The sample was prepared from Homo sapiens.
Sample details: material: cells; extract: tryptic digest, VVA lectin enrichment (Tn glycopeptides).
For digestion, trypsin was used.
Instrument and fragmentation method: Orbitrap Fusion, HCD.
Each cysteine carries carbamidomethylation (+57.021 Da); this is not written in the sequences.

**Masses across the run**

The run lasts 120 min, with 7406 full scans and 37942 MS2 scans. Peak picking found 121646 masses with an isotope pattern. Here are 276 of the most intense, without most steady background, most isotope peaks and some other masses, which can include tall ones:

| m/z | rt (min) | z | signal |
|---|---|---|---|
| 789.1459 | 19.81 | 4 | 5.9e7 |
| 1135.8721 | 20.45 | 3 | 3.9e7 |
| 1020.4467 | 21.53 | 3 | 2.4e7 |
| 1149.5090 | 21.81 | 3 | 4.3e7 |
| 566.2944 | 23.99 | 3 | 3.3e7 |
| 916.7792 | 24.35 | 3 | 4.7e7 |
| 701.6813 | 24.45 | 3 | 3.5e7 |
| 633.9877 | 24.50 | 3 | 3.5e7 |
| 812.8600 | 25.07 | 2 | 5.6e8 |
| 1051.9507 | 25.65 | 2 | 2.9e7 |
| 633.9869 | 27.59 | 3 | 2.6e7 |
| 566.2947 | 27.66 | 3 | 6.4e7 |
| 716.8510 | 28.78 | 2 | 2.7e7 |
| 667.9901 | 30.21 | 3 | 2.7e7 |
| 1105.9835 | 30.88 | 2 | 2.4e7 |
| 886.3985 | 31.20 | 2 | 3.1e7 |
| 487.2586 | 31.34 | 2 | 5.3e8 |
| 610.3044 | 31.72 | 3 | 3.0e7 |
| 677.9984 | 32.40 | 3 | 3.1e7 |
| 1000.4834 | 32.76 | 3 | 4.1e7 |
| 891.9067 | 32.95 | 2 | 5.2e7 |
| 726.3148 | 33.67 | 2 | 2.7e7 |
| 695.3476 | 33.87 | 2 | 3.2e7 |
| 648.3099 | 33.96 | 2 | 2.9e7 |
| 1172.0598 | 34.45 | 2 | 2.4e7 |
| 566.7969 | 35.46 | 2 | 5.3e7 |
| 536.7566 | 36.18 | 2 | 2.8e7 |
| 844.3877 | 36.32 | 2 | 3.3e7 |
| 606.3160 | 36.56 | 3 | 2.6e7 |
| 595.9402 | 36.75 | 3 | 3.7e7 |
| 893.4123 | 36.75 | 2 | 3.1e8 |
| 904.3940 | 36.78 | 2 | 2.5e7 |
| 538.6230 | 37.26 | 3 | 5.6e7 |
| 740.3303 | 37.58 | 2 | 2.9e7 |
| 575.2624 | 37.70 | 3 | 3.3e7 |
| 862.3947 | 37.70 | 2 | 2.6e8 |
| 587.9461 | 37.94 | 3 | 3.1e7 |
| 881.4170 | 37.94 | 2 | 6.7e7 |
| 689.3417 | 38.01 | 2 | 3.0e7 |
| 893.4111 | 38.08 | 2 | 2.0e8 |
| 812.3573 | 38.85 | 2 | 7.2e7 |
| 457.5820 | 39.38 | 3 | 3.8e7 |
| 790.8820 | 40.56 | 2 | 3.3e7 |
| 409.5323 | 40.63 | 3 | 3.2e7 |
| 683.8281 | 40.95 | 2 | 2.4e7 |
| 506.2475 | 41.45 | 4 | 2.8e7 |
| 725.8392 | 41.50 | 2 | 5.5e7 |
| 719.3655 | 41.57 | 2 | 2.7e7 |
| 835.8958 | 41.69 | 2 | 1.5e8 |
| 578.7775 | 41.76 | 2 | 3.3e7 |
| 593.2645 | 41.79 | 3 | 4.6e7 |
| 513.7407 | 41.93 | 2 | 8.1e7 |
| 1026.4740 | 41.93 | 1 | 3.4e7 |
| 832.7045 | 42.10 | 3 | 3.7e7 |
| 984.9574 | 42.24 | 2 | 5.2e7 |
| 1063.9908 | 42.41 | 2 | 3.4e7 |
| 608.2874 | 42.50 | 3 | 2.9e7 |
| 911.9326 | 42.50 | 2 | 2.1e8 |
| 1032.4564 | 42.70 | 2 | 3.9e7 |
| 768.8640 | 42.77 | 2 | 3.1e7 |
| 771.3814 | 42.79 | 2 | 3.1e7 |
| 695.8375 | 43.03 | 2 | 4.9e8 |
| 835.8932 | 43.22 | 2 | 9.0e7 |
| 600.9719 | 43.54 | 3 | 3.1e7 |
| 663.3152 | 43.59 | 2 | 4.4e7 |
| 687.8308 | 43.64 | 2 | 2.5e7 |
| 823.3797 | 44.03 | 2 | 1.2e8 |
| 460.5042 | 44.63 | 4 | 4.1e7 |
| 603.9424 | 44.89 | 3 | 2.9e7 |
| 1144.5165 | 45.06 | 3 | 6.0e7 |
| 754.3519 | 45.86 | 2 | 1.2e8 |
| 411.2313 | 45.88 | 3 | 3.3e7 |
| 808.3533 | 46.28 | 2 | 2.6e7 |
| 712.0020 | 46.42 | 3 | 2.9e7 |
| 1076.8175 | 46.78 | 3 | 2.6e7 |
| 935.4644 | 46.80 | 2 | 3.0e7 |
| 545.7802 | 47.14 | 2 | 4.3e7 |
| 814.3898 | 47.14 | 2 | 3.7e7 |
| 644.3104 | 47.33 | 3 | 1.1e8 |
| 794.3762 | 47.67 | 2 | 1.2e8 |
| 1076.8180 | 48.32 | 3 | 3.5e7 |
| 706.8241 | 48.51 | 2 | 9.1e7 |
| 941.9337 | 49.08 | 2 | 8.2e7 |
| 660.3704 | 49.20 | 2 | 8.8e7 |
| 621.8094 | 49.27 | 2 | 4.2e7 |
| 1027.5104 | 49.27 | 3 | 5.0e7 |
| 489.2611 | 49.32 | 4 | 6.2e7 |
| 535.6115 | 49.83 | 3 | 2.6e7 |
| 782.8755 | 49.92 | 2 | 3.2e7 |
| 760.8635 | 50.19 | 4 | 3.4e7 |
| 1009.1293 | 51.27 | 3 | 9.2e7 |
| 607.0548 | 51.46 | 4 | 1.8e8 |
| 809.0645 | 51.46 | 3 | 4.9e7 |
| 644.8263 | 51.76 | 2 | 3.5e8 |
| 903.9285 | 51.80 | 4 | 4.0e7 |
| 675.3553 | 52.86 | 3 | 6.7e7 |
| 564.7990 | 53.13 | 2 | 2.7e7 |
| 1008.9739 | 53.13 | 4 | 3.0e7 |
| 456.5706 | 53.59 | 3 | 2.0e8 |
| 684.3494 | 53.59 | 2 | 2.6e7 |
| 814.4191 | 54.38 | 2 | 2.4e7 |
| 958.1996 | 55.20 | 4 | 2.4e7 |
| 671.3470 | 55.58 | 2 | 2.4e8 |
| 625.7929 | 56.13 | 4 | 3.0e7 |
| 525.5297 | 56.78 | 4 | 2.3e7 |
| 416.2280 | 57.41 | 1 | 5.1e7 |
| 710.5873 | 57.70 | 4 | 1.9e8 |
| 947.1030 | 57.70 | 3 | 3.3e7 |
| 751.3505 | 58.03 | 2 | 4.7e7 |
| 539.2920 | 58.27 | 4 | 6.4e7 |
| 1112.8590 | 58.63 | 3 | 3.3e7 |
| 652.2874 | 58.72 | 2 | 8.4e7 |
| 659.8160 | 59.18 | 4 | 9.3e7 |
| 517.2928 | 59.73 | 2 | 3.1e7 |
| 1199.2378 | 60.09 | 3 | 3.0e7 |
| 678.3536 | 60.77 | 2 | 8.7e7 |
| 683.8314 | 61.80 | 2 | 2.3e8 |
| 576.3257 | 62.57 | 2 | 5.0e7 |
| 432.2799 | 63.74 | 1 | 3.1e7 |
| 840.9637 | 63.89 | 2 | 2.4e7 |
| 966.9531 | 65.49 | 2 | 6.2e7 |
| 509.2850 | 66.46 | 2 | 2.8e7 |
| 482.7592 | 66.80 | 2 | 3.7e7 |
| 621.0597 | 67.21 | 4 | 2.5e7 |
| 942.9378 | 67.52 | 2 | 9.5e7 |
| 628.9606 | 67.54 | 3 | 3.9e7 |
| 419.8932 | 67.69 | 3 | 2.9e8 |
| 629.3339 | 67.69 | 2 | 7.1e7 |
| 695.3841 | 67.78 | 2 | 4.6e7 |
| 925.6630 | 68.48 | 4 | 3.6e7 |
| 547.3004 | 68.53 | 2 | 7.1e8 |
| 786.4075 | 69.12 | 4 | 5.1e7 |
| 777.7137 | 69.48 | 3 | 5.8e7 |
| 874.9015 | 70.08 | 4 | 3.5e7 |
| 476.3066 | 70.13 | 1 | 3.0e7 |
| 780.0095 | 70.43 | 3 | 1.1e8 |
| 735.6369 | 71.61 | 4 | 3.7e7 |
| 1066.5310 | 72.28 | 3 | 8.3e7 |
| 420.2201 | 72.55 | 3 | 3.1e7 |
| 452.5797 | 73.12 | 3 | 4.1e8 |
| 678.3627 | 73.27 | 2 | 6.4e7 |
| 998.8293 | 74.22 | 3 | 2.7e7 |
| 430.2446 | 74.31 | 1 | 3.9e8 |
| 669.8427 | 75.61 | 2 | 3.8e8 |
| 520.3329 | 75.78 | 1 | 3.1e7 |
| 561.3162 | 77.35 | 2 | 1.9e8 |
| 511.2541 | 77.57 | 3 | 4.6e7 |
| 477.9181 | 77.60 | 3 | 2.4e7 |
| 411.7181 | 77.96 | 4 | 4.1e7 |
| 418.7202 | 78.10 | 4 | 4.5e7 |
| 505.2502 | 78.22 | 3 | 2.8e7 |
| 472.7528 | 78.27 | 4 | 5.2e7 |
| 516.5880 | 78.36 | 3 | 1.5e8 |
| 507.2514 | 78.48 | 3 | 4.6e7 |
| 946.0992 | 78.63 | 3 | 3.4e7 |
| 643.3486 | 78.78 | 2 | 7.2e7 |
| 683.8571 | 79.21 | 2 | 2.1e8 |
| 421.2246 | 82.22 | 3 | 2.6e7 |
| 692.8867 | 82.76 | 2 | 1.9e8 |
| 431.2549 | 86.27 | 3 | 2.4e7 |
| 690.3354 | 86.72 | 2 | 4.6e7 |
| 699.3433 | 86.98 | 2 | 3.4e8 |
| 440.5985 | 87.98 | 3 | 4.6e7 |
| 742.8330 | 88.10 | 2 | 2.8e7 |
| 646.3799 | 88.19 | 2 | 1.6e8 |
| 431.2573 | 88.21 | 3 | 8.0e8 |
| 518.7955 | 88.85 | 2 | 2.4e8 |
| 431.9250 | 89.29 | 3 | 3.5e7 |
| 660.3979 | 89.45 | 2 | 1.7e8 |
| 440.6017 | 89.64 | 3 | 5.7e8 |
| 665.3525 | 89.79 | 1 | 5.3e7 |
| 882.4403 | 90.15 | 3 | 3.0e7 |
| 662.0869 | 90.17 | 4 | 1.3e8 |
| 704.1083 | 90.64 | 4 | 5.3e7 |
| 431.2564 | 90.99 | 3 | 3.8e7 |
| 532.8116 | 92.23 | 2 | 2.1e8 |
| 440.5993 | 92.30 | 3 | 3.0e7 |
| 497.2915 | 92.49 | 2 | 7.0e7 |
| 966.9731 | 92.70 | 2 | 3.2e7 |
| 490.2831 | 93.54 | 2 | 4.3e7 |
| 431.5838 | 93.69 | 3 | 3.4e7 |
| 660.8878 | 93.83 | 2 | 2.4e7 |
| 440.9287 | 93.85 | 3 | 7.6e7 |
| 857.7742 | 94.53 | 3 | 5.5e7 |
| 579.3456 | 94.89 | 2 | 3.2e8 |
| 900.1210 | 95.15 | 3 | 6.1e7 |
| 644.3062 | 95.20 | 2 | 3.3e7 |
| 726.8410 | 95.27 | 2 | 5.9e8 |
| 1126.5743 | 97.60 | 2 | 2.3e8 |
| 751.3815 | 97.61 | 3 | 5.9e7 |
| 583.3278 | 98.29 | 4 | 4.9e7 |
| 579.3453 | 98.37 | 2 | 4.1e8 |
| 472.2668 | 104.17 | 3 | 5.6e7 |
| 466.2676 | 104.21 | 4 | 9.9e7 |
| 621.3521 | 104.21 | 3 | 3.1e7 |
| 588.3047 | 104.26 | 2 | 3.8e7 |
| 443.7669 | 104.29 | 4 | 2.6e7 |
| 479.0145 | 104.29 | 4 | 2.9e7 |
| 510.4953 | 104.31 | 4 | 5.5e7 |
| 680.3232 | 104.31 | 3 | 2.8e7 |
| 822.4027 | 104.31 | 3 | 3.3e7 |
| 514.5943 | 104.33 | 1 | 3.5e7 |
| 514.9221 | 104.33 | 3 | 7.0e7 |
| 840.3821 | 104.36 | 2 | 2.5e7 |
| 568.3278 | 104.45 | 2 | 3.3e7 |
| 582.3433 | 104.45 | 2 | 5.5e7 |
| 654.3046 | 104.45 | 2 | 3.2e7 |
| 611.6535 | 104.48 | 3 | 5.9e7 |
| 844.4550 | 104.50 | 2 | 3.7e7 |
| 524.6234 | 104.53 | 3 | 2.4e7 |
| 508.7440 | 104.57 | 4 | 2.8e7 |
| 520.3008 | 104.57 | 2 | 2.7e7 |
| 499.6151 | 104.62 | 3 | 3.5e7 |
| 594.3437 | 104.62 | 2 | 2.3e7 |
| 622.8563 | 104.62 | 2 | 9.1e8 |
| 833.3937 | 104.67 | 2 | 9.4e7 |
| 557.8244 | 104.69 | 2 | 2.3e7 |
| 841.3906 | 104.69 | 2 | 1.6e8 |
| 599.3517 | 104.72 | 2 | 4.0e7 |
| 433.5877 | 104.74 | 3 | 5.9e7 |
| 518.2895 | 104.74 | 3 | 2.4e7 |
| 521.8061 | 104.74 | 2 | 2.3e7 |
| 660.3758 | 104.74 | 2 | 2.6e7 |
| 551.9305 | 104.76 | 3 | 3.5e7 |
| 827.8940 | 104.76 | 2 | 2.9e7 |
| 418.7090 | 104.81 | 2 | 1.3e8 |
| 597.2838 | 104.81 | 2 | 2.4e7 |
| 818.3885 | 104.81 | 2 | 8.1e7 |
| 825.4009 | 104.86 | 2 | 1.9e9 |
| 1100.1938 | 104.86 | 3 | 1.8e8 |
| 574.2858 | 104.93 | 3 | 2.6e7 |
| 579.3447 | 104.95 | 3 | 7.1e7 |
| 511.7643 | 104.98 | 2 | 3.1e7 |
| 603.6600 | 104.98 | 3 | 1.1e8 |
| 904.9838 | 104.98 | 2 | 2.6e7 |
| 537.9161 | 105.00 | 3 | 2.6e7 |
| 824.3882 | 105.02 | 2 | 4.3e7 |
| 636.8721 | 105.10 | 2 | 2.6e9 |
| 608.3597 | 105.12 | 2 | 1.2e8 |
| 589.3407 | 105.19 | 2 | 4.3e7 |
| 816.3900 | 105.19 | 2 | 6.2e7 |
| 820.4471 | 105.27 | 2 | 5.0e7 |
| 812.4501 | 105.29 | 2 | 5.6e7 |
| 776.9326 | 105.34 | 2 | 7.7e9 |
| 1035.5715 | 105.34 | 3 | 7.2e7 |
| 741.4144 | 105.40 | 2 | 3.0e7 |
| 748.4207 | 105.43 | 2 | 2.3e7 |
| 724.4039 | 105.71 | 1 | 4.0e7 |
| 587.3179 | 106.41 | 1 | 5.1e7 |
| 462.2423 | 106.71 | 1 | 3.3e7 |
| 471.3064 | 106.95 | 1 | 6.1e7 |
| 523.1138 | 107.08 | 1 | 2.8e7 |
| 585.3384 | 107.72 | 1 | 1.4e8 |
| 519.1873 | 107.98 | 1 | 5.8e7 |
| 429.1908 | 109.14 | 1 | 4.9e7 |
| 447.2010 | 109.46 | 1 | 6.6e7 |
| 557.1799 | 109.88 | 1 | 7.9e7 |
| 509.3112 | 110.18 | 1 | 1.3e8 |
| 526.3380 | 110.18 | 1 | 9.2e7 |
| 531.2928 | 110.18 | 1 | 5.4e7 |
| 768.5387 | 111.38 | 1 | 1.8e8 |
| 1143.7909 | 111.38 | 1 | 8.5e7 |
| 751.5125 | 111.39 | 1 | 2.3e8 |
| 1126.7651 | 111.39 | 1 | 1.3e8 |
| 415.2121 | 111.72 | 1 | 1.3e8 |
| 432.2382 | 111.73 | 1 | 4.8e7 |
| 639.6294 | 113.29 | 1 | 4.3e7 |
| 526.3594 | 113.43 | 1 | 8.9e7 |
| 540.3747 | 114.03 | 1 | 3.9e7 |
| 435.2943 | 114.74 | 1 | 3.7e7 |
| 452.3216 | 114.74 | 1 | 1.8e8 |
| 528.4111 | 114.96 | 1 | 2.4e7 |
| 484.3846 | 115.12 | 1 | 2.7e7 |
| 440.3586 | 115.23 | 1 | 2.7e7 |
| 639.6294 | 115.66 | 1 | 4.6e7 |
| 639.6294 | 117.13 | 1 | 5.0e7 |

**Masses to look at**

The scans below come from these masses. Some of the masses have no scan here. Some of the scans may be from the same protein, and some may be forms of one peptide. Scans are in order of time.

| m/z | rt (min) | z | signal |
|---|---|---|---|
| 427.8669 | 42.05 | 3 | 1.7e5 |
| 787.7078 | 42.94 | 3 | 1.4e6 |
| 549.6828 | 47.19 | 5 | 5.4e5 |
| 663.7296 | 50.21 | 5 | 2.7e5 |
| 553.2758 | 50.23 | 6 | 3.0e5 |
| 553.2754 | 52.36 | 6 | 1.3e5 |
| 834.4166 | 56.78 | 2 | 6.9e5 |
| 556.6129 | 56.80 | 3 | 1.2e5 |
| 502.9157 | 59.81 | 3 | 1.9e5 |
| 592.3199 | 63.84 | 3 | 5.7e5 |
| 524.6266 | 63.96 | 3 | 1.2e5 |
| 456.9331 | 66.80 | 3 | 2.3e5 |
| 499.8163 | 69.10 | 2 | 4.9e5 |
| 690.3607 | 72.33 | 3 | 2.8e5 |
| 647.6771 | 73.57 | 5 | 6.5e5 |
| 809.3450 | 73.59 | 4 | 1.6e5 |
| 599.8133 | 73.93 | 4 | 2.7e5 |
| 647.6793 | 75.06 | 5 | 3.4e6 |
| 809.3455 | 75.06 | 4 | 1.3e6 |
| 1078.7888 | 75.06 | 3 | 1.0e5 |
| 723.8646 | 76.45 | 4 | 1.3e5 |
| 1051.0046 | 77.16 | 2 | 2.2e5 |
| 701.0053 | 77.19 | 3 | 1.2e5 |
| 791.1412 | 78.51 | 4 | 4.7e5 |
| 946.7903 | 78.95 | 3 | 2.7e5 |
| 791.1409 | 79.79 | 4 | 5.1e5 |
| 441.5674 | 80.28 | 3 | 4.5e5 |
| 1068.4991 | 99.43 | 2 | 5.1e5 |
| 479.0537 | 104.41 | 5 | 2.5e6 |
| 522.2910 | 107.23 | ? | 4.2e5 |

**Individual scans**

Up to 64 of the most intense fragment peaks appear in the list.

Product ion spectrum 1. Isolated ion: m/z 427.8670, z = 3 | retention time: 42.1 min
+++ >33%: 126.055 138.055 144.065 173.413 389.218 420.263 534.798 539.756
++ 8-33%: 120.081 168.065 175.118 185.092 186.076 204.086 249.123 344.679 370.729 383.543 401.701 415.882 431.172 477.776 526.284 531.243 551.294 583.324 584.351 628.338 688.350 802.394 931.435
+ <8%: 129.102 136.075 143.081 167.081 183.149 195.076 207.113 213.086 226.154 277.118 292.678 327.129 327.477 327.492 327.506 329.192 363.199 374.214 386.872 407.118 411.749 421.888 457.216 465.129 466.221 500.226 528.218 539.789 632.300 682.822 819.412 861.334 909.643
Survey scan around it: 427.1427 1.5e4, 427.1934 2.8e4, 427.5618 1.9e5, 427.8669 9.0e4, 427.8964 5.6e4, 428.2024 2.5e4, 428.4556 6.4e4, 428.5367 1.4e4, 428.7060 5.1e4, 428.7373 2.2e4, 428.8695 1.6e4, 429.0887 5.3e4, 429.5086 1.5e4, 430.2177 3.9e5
Candidate peptides:
1) FENHFQT[Glycan:O-HexNAc1]R: 90%
Source protein: DnaJ homolog subfamily B member 9 (DNAJB9, Q9UBS3)
Fragment assignments: {"imm F": 120.081, "oxonium HexNAc fragment": 138.055, "oxonium HexNAc fragment": 144.065, "oxonium HexNAc-2H2O": 168.065, "y1": 175.118, "oxonium HexNAc-H2O": 186.076, "oxonium HexNAc": 204.086, "a2": 249.123, "b2": 277.118, "y5^2": 344.679, "y6^2": 401.701, "y7-18^2": 457.216, "y7^2": 466.221, "a4": 500.226, "b4": 528.218, "Y0^2": 539.756, "y4": 551.294, "y5": 688.350, "y6": 802.394, "y7": 931.435}

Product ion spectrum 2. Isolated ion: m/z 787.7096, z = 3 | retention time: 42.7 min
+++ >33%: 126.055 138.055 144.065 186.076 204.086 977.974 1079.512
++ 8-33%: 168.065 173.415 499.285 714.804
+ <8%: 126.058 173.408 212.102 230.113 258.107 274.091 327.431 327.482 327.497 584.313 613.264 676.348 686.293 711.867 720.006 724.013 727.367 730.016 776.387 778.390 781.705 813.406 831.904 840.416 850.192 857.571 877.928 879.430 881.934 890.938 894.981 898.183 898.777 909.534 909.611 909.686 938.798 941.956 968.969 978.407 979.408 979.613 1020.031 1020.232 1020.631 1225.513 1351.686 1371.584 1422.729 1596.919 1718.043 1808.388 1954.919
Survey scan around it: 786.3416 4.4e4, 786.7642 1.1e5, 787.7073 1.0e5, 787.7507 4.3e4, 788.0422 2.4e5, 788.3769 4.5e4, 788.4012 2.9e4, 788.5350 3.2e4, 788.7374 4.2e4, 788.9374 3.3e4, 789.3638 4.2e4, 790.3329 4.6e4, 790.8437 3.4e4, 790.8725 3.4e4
Candidate peptides: none found

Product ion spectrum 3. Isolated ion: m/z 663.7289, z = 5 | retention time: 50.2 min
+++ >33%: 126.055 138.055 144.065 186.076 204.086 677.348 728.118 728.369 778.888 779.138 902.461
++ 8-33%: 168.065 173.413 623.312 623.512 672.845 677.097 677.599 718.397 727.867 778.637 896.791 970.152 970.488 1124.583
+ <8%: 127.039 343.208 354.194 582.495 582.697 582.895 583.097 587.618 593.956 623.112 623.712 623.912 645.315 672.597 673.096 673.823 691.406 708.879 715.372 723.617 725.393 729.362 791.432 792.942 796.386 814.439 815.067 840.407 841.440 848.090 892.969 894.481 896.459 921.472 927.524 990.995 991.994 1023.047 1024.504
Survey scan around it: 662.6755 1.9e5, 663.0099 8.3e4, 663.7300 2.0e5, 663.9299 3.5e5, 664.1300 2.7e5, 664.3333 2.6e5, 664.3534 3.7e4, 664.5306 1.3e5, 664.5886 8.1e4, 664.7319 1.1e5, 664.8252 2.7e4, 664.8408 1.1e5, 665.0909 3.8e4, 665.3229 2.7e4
Candidate peptides: unknown

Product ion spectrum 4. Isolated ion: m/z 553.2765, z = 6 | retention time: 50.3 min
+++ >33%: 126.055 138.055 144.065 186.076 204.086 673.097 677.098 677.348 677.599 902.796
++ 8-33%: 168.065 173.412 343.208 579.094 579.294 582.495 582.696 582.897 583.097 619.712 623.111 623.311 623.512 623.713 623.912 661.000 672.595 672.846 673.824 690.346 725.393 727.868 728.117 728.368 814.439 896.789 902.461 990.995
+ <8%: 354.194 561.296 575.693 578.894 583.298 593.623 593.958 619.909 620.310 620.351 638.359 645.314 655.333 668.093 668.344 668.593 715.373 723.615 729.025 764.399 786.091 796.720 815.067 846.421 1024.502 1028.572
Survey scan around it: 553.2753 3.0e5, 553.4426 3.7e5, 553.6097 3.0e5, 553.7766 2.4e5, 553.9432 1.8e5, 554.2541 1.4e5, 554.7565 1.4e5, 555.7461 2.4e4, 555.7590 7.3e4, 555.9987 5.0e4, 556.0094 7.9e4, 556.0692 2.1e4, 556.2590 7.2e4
Candidate peptides:
1) SRVPPTSPSDHQGPPHTLVSHSGTVK and O-linked sugar of composition HexNAc3 (+609.238 Da), position not fixed by the fragments: 90%
Source protein: Proline-rich transmembrane protein 3 (PRRT3, Q5FWE3)
Fragment assignments: {"oxonium HexNAc fragment": 138.055, "oxonium HexNAc fragment": 144.065, "oxonium HexNAc-2H2O": 168.065, "oxonium HexNAc-H2O": 186.076, "oxonium HexNAc": 204.086, "b3": 343.208, "b7-18^2": 354.194, "y16^3": 561.296, "Y1^5": 582.495, "Y1^5+i": 582.696, "Y1^5+2i": 582.897, "Y1^5+3i": 583.097, "b17^3": 593.623, "b17^3+i": 593.958, "b6-18": 620.351, "b6": 638.359, "b12^2": 645.314, "y19^3": 661.000, "b13^2": 673.824, "Y0^4": 677.098, "Y0^4+i": 677.348, "Y0^4+2i": 677.599, "y7": 715.373, "b7": 725.393, "Y1^4": 727.868, "Y1^4+i": 728.117, "Y1^4+2i": 728.368, "y15-17^2": 764.399, "y8": 814.439, "Y0^3": 902.461, "Y0^3+i": 902.796, "y19^2": 990.995, "b10": 1024.502, "y10": 1028.572}

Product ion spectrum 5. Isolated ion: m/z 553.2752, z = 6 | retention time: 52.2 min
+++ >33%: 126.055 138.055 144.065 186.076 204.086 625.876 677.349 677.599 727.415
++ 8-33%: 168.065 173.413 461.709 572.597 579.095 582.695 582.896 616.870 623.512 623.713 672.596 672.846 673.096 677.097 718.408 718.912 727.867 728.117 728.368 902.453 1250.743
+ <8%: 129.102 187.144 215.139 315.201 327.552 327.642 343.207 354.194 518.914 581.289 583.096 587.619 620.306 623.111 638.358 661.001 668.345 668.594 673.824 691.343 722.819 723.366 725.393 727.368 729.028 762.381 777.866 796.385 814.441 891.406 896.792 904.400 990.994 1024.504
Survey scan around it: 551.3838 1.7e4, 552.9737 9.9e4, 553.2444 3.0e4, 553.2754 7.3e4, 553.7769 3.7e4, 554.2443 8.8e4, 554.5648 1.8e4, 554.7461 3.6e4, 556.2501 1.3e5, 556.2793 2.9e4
Candidate peptides: unidentified

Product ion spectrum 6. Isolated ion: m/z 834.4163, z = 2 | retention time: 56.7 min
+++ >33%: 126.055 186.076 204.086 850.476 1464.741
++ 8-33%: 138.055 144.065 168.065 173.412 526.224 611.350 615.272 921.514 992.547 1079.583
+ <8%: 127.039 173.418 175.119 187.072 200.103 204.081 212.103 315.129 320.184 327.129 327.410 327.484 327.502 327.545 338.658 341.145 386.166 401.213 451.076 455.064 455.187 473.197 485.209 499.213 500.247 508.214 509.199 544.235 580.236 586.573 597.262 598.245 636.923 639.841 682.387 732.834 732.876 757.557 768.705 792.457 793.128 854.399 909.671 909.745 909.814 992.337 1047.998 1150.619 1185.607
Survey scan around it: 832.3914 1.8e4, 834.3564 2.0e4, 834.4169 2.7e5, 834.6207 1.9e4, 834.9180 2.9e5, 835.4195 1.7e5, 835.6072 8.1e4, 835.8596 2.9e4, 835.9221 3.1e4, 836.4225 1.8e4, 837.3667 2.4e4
Candidate peptides:
1) DAQAS[Glycan:O-HexNAc1]AAPAAPLPER: 90%
Source protein: Equilibrative nucleoside transporter 1 (SLC29A1, Q99808)
Fragment assignments: {"oxonium HexNAc fragment": 138.055, "oxonium HexNAc fragment": 144.065, "oxonium HexNAc-2H2O": 168.065, "y1": 175.119, "oxonium HexNAc-H2O": 186.076, "b2": 187.072, "AQ internal": 200.103, "oxonium HexNAc": 204.086, "b3": 315.129, "b4": 386.166, "y3": 401.213, "b5-18": 455.187, "b5": 473.197, "b6-18": 526.224, "b6": 544.235, "b7-18": 597.262, "b7-17": 598.245, "y5": 611.350, "b7": 615.272, "y13^2": 639.841, "y6": 682.387, "Y0^2": 732.876, "y8": 850.476, "b10": 854.399, "y9": 921.514, "y10": 992.547, "y11": 1079.583, "y12": 1150.619, "Y0": 1464.741}

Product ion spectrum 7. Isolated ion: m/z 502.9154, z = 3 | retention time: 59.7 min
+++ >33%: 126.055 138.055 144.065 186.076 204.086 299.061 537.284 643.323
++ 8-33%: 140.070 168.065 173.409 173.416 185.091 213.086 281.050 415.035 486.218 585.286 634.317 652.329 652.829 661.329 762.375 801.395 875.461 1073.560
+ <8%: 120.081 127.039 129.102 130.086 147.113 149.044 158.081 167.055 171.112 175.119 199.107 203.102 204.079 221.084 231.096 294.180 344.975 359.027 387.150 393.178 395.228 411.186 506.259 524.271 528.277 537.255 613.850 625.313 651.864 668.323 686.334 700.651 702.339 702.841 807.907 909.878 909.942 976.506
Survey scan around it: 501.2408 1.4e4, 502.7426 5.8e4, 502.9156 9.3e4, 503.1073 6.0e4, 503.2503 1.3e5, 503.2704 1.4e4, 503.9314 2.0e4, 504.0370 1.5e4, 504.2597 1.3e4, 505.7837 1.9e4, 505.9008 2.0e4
Candidate peptides:
1) ETPTLTHETFK and O-linked sugar of composition HexNAc1 (+203.079 Da), position not fixed by the fragments: 90%
Source protein: Ectonucleoside triphosphate diphosphohydrolase 6 (ENTPD6, O75354)
Fragment assignments: {"imm F": 120.081, "y1-18": 129.102, "y1-17": 130.086, "oxonium HexNAc fragment": 138.055, "oxonium HexNAc fragment": 144.065, "y1": 147.113, "oxonium HexNAc-2H2O": 168.065, "TP-28 internal": 171.112, "oxonium HexNAc-H2O": 186.076, "TP internal": 199.107, "a2": 203.102, "oxonium HexNAc": 204.086, "b2-18": 213.086, "b2": 231.096, "y2": 294.180, "y3": 395.228, "b4-18": 411.186, "y4-18": 506.259, "y4": 524.271, "y9-18^2": 528.277, "y9^2": 537.284, "b6-18": 625.313, "b6": 643.323, "Y0^2": 652.329, "Y0^2+i": 652.829, "y5": 661.329, "y6": 762.375, "y7": 875.461, "y8": 976.506, "y9": 1073.560}

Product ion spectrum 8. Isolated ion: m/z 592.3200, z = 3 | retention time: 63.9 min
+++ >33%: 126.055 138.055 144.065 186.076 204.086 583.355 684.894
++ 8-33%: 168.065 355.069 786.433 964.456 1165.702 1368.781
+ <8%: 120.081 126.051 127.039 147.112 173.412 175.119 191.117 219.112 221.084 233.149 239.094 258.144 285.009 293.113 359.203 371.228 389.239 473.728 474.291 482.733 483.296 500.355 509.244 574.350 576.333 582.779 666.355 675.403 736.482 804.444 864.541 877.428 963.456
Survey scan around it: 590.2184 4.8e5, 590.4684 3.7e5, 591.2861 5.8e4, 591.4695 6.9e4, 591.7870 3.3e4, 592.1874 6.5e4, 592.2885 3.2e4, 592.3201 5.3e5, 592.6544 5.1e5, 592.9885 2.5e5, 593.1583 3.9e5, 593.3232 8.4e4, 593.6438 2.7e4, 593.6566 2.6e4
Candidate peptides:
1) LSTQHVVLLR and O-linked sugar of composition HexNAc3 (+609.238 Da), position not fixed by the fragments: 90%
Source protein: Golgi-associated kinase 1A (GASK1A, Q9UFP1)
Fragment assignments: {"oxonium HexNAc fragment": 138.055, "oxonium HexNAc fragment": 144.065, "oxonium HexNAc-2H2O": 168.065, "y1": 175.119, "oxonium HexNAc-H2O": 186.076, "oxonium HexNAc": 204.086, "Y0^3": 389.239, "y8-18^2": 474.291, "y8^2": 483.296, "y4": 500.355, "Y0^2": 583.355, "b6": 666.355, "Y1^2": 684.894, "y6": 736.482, "y7": 864.541, "Y0": 1165.702, "Y1": 1368.781}

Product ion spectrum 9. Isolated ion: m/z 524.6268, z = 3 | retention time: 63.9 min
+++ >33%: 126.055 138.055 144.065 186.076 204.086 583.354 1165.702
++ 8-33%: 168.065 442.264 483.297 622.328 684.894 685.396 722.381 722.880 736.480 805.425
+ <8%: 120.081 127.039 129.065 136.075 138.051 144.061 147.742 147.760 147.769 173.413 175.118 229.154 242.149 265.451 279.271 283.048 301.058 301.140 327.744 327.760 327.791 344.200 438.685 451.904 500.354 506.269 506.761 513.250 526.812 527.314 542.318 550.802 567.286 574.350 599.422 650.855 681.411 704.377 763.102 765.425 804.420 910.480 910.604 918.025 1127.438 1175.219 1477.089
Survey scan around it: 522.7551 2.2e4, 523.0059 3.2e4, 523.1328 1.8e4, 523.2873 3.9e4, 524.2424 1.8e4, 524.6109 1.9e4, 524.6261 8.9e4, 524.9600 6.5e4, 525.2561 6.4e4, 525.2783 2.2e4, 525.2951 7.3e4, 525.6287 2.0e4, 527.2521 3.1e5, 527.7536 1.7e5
Candidate peptides:
1) LSTQHVVLLR + O-linked sugar of composition HexNAc2 (+406.159 Da) (site open): 90%
Source protein: Golgi-associated kinase 1A (GASK1A, Q9UFP1)
Fragment assignments: {"oxonium HexNAc fragment": 138.055, "oxonium HexNAc fragment": 144.065, "oxonium HexNAc-2H2O": 168.065, "y1": 175.118, "oxonium HexNAc-H2O": 186.076, "oxonium HexNAc": 204.086, "y8^2": 483.297, "y4": 500.354, "y9^2": 526.812, "y9^2+i": 527.314, "b5": 567.286, "Y0^2": 583.354, "y5": 599.422, "Y1^2": 684.894, "Y1^2+i": 685.396, "y6": 736.480, "b7": 765.425, "Y0": 1165.702}

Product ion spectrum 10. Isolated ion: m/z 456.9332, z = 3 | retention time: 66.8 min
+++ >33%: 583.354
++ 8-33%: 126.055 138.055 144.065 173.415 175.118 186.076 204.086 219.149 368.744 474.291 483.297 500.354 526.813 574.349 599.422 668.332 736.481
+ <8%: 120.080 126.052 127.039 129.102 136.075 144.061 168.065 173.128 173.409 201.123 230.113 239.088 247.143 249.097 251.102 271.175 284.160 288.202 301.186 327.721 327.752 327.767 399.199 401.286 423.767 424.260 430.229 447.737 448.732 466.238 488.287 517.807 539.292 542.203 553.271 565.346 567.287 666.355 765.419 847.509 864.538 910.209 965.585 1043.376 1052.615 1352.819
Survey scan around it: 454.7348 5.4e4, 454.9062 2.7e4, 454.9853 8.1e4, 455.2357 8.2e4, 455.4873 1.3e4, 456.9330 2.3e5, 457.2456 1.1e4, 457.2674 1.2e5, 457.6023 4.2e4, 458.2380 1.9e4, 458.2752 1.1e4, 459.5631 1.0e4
Candidate peptides:
1) LSTQHVVLLR + O-linked sugar of composition HexNAc1 (+203.079 Da) (site open): 90%
Source protein: Golgi-associated kinase 1A (GASK1A, Q9UFP1)
Fragment assignments: {"oxonium HexNAc fragment": 138.055, "oxonium HexNAc fragment": 144.065, "oxonium HexNAc-2H2O": 168.065, "a2": 173.128, "y1": 175.118, "oxonium HexNAc-H2O": 186.076, "b2": 201.123, "oxonium HexNAc": 204.086, "TQ internal": 230.113, "y2-17": 271.175, "b3-18": 284.160, "y2": 288.202, "y6^2": 368.744, "y3": 401.286, "y7-17^2": 424.260, "b4": 430.229, "TQHV internal": 466.238, "y8-18^2": 474.291, "y8^2": 483.297, "y4": 500.354, "y9-18^2": 517.807, "y9^2": 526.813, "a5": 539.292, "b5": 567.287, "Y0^2": 583.354, "y5": 599.422, "b6": 666.355, "y6": 736.481, "b7": 765.419, "y7-17": 847.509, "y7": 864.538, "y8": 965.585, "y9": 1052.615}

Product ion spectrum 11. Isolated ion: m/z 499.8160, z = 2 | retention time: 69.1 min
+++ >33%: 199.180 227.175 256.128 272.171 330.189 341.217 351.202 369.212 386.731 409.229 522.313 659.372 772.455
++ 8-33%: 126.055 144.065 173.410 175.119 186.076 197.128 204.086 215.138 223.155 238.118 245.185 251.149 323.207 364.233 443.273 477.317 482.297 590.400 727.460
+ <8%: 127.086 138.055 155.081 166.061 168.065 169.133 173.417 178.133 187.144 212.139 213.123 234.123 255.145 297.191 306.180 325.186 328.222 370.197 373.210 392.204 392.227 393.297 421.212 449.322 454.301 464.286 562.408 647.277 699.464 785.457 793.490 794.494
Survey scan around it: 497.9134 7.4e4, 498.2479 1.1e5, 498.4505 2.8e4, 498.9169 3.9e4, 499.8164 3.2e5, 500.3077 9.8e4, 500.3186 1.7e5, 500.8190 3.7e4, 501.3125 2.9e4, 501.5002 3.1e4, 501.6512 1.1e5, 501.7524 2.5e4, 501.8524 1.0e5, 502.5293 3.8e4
Candidate peptides:
1) LLIHLHPR: 99%
Source protein: Negative elongation factor B (NELFB, Q8WX92)
Fragment assignments: {"y1": 175.119, "a2": 199.180, "IH-28 internal": 223.155, "b2": 227.175, "IH internal": 251.149, "y2-17": 255.145, "y2": 272.171, "y5^2": 330.189, "b6^2": 364.233, "y6^2": 386.731, "y3-17": 392.204, "y3": 409.229, "y7^2": 443.273, "a4": 449.322, "b4": 477.317, "y4": 522.313, "a5": 562.408, "b5": 590.400, "y5": 659.372, "a6": 699.464, "b6": 727.460, "y6": 772.455}

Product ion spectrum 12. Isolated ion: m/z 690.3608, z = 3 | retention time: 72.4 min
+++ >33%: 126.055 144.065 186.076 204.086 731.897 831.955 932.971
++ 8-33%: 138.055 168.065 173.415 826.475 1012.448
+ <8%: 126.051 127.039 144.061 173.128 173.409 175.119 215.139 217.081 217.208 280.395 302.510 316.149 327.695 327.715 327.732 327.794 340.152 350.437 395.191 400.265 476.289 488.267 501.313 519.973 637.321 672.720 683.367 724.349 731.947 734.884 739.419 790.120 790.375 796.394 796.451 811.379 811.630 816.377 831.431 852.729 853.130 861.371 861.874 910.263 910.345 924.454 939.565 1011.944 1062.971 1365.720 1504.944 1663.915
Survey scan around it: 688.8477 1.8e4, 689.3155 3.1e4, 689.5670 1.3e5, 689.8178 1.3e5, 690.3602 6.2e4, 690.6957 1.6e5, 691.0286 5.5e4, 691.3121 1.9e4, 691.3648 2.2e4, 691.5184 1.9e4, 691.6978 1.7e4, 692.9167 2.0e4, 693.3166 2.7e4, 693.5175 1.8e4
Candidate peptides:
1) SLPPAEELPVETPKR, carrying O-linked sugar of composition HexNAc2 (+406.159 Da) at an undetermined site: 90%
Source protein: Proline-rich transmembrane protein 3 (PRRT3, Q5FWE3)
Fragment assignments: {"oxonium HexNAc fragment": 138.055, "oxonium HexNAc fragment": 144.065, "oxonium HexNAc-2H2O": 168.065, "a2": 173.128, "y1": 175.119, "oxonium HexNAc-H2O": 186.076, "oxonium HexNAc": 204.086, "PPAE internal": 395.191, "y3": 400.265, "y13^3": 488.267, "y4": 501.313, "PPAEEL internal": 637.321, "y12^2": 683.367, "b7": 724.349, "y13^2": 731.897, "y7": 826.475, "Y0^2": 831.955, "y8": 939.565}

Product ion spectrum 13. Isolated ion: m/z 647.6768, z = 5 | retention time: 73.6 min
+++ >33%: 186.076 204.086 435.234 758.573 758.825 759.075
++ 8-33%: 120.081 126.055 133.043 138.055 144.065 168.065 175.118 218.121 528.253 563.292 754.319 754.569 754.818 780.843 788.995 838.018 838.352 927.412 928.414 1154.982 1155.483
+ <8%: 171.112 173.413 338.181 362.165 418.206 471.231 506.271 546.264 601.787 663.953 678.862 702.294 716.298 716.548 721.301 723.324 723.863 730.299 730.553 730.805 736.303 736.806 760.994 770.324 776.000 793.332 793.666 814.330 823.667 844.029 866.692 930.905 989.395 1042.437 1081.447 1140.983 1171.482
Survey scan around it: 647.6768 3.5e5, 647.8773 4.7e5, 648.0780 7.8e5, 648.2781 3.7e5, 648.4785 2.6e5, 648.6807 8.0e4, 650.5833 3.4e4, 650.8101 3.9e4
Candidate peptides:
1) LGPTHSPNHNFQDDYHEDGFCQPYR + O-linked sugar of composition HexNAc1 (+203.079 Da) (site open): 90%
Source protein: Tyrosine-protein kinase transmembrane receptor ROR2 (ROR2, Q01974)
Fragment assignments: {"imm F": 120.081, "imm C(cam)": 133.043, "oxonium HexNAc fragment": 138.055, "oxonium HexNAc fragment": 144.065, "oxonium HexNAc-2H2O": 168.065, "b2": 171.112, "y1": 175.118, "oxonium HexNAc-H2O": 186.076, "oxonium HexNAc": 204.086, "y3^2": 218.121, "y2": 338.181, "y5^2": 362.165, "y3-17": 418.206, "y3": 435.234, "b9^2": 471.231, "b5": 506.271, "b10^2": 528.253, "y4-17": 546.264, "y4": 563.292, "b11^2": 601.787, "b17^3": 663.953, "b18^3": 702.294, "b19^3": 721.301, "y5": 723.324, "y11^2": 736.303, "y11^2+i": 736.806, "Y0^4": 758.573, "Y0^4+i": 758.825, "Y0^4+2i": 759.075, "b20^3": 770.324, "b14^2": 780.843, "b21^3": 823.667, "y7": 927.412, "y7+i": 928.414, "b16^2": 930.905, "y8": 1042.437, "b19^2": 1081.447, "b20^2": 1154.982, "b20^2+i": 1155.483, "y9": 1171.482}

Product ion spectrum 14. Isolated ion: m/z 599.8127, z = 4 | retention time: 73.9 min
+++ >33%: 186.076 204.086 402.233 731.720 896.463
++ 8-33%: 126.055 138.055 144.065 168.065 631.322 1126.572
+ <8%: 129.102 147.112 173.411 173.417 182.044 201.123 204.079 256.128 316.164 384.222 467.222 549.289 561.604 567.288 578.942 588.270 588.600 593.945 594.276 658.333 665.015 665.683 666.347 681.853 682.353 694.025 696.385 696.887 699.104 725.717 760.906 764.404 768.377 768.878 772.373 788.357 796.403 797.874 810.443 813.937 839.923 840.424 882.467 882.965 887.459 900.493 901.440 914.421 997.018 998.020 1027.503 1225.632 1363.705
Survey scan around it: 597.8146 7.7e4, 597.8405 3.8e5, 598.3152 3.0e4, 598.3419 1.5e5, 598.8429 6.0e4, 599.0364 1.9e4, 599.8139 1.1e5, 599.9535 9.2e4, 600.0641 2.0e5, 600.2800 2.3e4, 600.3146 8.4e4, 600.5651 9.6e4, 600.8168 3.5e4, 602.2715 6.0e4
Candidate peptides:
1) LSTQHVVLLREDEVGDPGTK, carrying O-linked sugar of composition HexNAc1 (+203.079 Da) at an undetermined site: 90%
Source protein: Golgi-associated kinase 1A (GASK1A, Q9UFP1)
Fragment assignments: {"y1-18": 129.102, "oxonium HexNAc fragment": 138.055, "oxonium HexNAc fragment": 144.065, "y1": 147.112, "oxonium HexNAc-2H2O": 168.065, "oxonium HexNAc-H2O": 186.076, "b2": 201.123, "oxonium HexNAc": 204.086, "PGT internal": 256.128, "y4-18": 384.222, "y4": 402.233, "b5": 567.288, "y18^3": 665.015, "y19^3": 694.025, "b12^2": 696.385, "b12^2+i": 696.887, "Y0^3": 731.720, "b13^2": 760.906, "y14^2": 764.404, "b14^2": 810.443, "y15^2": 813.937, "y16^2": 882.467, "y16^2+i": 882.965, "b16-18^2": 887.459, "b16^2": 896.463, "y18^2": 997.018}

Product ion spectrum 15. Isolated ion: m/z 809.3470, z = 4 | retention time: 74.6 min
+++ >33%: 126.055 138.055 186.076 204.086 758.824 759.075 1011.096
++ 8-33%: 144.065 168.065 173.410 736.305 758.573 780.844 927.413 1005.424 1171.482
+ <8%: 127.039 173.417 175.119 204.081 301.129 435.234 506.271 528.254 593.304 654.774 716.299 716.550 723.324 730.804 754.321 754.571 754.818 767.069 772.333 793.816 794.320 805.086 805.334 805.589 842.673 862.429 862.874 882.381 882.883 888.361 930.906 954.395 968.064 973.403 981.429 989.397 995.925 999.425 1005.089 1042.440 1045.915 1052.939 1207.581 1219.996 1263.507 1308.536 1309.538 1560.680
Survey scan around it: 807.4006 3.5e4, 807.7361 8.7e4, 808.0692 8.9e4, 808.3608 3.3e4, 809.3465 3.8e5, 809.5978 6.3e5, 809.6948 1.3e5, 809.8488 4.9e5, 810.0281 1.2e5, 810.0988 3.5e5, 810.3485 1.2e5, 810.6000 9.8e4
Candidate peptides:
1) LGPTHSPNHNFQDDYHEDGFCQPYR, carrying O-linked sugar of composition HexNAc1 (+203.079 Da) at an undetermined site: 90%
Source protein: Tyrosine-protein kinase transmembrane receptor ROR2 (ROR2, Q01974)
Fragment assignments: {"oxonium HexNAc fragment": 138.055, "oxonium HexNAc fragment": 144.065, "oxonium HexNAc-2H2O": 168.065, "y1": 175.119, "oxonium HexNAc-H2O": 186.076, "oxonium HexNAc": 204.086, "YH internal": 301.129, "y3": 435.234, "b5": 506.271, "b10^2": 528.254, "b6": 593.304, "y10^2": 654.774, "y5": 723.324, "y11^2": 736.305, "Y0^4": 758.573, "Y0^4+i": 758.824, "Y0^4+2i": 759.075, "b14-17^2": 772.333, "b14^2": 780.844, "y12^2": 793.816, "y12^2+i": 794.320, "y20^3": 842.673, "y21^3": 888.361, "y7": 927.413, "b16^2": 930.906, "y23^3": 954.395, "y24^3": 973.403, "Y0^3": 1011.096, "y8": 1042.440, "y16^2": 1045.915, "b18^2": 1052.939, "y9": 1171.482, "y19^2": 1219.996, "y20^2": 1263.507, "y10": 1308.536, "y10+i": 1309.538, "b14": 1560.680}

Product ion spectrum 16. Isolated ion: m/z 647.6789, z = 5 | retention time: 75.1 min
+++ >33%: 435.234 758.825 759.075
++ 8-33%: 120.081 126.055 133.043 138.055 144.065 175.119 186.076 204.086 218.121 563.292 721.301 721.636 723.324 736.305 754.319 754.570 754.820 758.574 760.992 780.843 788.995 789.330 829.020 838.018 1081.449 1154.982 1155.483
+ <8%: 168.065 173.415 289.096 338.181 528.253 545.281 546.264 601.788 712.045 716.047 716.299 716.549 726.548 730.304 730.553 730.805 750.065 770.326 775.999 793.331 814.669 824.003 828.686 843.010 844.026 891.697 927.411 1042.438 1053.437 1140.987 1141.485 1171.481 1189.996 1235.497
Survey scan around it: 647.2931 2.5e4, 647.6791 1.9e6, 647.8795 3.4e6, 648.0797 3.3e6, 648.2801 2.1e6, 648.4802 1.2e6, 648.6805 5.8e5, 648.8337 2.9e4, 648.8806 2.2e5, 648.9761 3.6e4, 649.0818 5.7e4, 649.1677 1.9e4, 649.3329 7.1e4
Candidate peptides:
1) LGPTHSPNHNFQDDYHEDGFCQPYR with O-linked sugar of composition HexNAc1 (+203.079 Da) (unlocalised): 90%
Source protein: Tyrosine-protein kinase transmembrane receptor ROR2 (ROR2, Q01974)
Fragment assignments: {"imm F": 120.081, "imm C(cam)": 133.043, "oxonium HexNAc fragment": 138.055, "oxonium HexNAc fragment": 144.065, "oxonium HexNAc-2H2O": 168.065, "y1": 175.119, "oxonium HexNAc-H2O": 186.076, "oxonium HexNAc": 204.086, "y3^2": 218.121, "CQ internal": 289.096, "y2": 338.181, "y3": 435.234, "b10^2": 528.253, "y4-18": 545.281, "y4-17": 546.264, "y4": 563.292, "b11^2": 601.788, "b19^3": 721.301, "b19^3+i": 721.636, "y5": 723.324, "y11^2": 736.305, "Y0^4": 758.574, "Y0^4+i": 758.825, "Y0^4+2i": 759.075, "b20^3": 770.326, "b14^2": 780.843, "y7": 927.411, "y8": 1042.438, "b19^2": 1081.449, "b20^2": 1154.982, "b20^2+i": 1155.483, "y9": 1171.481}

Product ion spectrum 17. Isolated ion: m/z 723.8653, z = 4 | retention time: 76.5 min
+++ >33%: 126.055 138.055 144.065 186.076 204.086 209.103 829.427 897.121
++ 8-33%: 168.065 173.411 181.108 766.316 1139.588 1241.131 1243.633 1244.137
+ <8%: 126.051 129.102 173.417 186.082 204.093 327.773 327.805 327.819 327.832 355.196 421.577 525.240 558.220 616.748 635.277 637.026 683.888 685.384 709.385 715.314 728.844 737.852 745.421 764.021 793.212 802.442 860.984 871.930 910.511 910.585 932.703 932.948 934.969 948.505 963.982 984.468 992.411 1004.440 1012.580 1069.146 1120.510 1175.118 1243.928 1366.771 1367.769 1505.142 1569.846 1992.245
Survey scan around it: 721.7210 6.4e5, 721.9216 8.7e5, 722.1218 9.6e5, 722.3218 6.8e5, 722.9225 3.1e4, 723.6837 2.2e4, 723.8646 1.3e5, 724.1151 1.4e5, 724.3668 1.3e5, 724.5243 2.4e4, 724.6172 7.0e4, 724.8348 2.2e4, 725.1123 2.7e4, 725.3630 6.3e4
Candidate peptides: unknown

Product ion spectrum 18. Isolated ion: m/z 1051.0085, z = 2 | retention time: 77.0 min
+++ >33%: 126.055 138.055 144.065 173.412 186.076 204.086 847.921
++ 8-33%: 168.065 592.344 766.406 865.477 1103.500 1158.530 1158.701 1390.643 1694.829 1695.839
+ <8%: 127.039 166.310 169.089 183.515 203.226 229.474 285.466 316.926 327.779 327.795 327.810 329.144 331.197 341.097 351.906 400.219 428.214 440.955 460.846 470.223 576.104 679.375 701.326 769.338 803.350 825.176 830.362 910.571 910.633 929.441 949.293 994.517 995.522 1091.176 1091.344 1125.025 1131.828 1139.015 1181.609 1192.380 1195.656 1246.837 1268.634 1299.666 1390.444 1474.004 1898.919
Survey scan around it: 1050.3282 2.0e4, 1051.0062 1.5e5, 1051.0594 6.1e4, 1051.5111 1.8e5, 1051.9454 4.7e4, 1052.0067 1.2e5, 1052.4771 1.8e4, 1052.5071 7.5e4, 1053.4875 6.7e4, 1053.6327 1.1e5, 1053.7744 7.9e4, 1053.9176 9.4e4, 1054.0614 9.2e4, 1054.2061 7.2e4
Candidate peptides:
1) AGAEVSWEVSSPGPPPK, carrying O-linked sugar of composition HexNAc2 (+406.159 Da) at an undetermined site: 90%
Source protein: Proline-rich transmembrane protein 3 (PRRT3, Q5FWE3)
Fragment assignments: {"oxonium HexNAc fragment": 138.055, "oxonium HexNAc fragment": 144.065, "oxonium HexNAc-2H2O": 168.065, "oxonium HexNAc-H2O": 186.076, "oxonium HexNAc": 204.086, "b4": 329.144, "a5": 400.219, "b5": 428.214, "y6": 592.344, "y7": 679.375, "b7": 701.326, "y8": 766.406, "b8": 830.362, "Y0^2": 847.921, "y9": 865.477, "b9": 929.441, "y10": 994.517, "b11": 1103.500, "Y0": 1694.829, "Y0+i": 1695.839}

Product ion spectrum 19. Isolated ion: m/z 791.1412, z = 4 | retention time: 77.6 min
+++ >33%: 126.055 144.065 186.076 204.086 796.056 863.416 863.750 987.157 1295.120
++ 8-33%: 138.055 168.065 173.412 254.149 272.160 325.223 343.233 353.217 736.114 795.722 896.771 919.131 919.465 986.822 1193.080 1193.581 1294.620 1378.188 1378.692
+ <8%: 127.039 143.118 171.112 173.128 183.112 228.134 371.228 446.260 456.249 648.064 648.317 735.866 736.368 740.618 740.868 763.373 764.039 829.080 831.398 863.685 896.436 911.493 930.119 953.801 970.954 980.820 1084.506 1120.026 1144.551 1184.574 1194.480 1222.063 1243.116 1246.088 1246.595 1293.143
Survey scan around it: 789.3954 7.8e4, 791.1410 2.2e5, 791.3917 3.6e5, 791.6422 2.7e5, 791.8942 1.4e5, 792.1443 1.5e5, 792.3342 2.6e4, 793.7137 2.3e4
Candidate peptides: unknown

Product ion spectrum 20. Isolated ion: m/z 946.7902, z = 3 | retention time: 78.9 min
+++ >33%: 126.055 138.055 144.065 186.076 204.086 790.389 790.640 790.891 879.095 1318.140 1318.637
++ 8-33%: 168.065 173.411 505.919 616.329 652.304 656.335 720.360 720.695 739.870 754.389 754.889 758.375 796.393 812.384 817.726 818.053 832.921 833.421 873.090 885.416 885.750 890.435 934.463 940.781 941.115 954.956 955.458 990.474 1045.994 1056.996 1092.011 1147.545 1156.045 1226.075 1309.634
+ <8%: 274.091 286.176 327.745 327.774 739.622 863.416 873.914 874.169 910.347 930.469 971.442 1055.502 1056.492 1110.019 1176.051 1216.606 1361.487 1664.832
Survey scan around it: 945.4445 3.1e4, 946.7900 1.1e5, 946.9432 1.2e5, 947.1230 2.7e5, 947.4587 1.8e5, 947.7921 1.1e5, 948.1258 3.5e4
Candidate peptides: unknown

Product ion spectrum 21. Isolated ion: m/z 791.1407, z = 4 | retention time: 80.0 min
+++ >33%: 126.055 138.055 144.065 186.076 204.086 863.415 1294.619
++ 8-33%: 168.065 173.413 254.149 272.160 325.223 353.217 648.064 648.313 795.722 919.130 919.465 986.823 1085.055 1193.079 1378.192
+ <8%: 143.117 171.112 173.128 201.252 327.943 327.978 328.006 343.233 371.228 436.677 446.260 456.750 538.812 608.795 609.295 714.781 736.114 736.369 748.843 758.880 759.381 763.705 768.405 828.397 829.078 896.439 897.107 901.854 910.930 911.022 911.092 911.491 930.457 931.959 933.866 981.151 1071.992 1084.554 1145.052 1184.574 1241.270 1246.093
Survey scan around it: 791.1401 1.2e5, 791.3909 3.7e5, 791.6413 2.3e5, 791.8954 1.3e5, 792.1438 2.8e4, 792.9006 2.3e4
Candidate peptides: unidentified

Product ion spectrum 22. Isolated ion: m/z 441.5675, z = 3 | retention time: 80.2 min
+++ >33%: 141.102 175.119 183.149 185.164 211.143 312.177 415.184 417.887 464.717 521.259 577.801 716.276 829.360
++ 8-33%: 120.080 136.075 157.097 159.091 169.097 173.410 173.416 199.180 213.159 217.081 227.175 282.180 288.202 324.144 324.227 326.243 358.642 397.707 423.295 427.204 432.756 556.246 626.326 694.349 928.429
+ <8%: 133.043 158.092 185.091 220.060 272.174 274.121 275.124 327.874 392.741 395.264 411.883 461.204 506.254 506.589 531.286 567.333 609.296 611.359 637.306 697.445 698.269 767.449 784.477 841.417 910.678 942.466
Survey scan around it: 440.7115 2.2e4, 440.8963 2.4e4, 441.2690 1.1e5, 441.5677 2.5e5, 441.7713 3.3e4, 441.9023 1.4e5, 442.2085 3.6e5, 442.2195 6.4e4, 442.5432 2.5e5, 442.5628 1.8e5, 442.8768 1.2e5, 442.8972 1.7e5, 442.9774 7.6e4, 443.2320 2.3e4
Candidate peptides:
1) APLLVLCEDHR: 99%
Source protein: Histone-lysine N-methyltransferase EHMT1 (EHMT1, Q9H9B1)
Fragment assignments: {"imm C(cam)": 133.043, "a2": 141.102, "y1-17": 158.092, "b2": 169.097, "y1": 175.119, "PL-28 internal": 183.149, "LV-28 internal": 185.164, "LL-28 internal": 199.180, "PL internal": 211.143, "LV internal": 213.159, "LL internal": 227.175, "LC internal": 274.121, "b3": 282.180, "y2": 312.177, "PLL internal": 324.227, "LLV internal": 326.243, "y5^2": 358.642, "b4": 395.264, "y6^2": 415.184, "y10^3": 417.887, "PLLV internal": 423.295, "y3": 427.204, "y7^2": 464.717, "y8^2": 521.259, "y4": 556.246, "y9^2": 577.801, "y10^2": 626.326, "y5-18": 698.269, "y5": 716.276, "b7": 767.449, "y6": 829.360, "y7": 928.429}

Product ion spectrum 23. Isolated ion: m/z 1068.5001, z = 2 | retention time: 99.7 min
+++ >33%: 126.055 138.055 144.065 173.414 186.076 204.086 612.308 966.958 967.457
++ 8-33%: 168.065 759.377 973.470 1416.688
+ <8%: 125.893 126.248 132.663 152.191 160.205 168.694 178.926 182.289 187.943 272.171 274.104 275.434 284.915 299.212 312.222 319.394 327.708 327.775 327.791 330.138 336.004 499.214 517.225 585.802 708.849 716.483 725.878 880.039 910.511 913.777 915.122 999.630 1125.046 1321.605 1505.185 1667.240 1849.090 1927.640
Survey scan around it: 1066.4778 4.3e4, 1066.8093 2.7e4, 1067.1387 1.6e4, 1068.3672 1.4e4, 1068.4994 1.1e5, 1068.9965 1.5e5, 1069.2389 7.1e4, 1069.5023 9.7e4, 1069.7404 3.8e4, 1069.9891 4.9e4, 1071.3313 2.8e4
Candidate peptides: no confident match

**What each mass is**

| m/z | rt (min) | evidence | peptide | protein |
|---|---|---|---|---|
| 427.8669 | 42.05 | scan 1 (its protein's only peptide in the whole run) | FENHFQT[Glycan:O-HexNAc1]R | DNAJB9 (rests on one peptide) |
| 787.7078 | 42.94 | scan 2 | unknown | - |
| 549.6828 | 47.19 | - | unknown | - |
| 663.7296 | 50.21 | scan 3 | unknown | - |
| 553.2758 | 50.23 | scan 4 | SRVPPTSPSDHQGPPHTLVSHSGTVK plus O-linked sugar of composition HexNAc3 (+609.238 Da), site not determined | PRRT3 |
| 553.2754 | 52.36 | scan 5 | unknown | - |
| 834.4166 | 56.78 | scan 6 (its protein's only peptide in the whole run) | DAQAS[Glycan:O-HexNAc1]AAPAAPLPER | SLC29A1 (rests on one peptide) |
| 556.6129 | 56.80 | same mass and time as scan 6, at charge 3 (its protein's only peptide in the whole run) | DAQAS[Glycan:O-HexNAc1]AAPAAPLPER | SLC29A1 (rests on one peptide) |
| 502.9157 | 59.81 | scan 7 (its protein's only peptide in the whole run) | ETPTLTHETFK with O-linked sugar of composition HexNAc1 (+203.079 Da); the site is not settled | ENTPD6 (rests on one peptide) |
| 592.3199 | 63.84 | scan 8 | LSTQHVVLLR with O-linked sugar of composition HexNAc3 (+609.238 Da); the site is not settled | GASK1A |
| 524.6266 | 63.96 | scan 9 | LSTQHVVLLR, carrying O-linked sugar of composition HexNAc2 (+406.159 Da) at an undetermined site | GASK1A |
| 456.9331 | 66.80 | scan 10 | LSTQHVVLLR and O-linked sugar of composition HexNAc1 (+203.079 Da), position not fixed by the fragments | GASK1A |
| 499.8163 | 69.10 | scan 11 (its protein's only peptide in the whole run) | LLIHLHPR | NELFB (rests on one peptide) |
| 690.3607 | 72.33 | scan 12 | SLPPAEELPVETPKR and O-linked sugar of composition HexNAc2 (+406.159 Da), position not fixed by the fragments | PRRT3 |
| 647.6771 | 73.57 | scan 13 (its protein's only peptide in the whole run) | LGPTHSPNHNFQDDYHEDGFCQPYR plus O-linked sugar of composition HexNAc1 (+203.079 Da), site not determined | ROR2 (rests on one peptide) |
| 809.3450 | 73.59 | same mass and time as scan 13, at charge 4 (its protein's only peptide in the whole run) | LGPTHSPNHNFQDDYHEDGFCQPYR + O-linked sugar of composition HexNAc1 (+203.079 Da) (site open) | ROR2 (rests on one peptide) |
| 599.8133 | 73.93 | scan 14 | LSTQHVVLLREDEVGDPGTK, carrying O-linked sugar of composition HexNAc1 (+203.079 Da) at an undetermined site | GASK1A |
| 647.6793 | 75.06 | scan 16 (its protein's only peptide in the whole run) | LGPTHSPNHNFQDDYHEDGFCQPYR plus O-linked sugar of composition HexNAc1 (+203.079 Da), site not determined | ROR2 (rests on one peptide) |
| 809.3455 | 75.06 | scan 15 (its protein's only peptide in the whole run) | LGPTHSPNHNFQDDYHEDGFCQPYR with O-linked sugar of composition HexNAc1 (+203.079 Da); the site is not settled | ROR2 (rests on one peptide) |
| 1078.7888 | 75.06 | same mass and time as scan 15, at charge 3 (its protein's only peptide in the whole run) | LGPTHSPNHNFQDDYHEDGFCQPYR plus O-linked sugar of composition HexNAc1 (+203.079 Da), site not determined | ROR2 (rests on one peptide) |
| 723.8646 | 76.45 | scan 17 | unknown | - |
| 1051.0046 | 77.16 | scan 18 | AGAEVSWEVSSPGPPPK and O-linked sugar of composition HexNAc2 (+406.159 Da), position not fixed by the fragments | PRRT3 |
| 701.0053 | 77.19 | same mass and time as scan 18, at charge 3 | AGAEVSWEVSSPGPPPK, carrying O-linked sugar of composition HexNAc2 (+406.159 Da) at an undetermined site | PRRT3 |
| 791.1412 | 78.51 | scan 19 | unknown | - |
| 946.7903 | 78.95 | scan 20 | unknown | - |
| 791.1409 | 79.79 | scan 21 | unknown | - |
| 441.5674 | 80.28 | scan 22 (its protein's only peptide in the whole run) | APLLVLCEDHR | EHMT1 (rests on one peptide) |
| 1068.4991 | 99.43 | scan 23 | unknown | - |
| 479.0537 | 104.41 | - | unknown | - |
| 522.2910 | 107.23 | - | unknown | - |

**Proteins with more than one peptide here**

- Scans 4, 12 and 18: 3 peptides of Proline-rich transmembrane protein 3 (PRRT3, Q5FWE3). These scans cover residues 194-219 and 277-308 of its 981 residues.
- Scans 8, 9, 10 and 14: 2 peptides of Golgi-associated kinase 1A (GASK1A, Q9UFP1). These scans cover residues 130-149 of its 575 residues.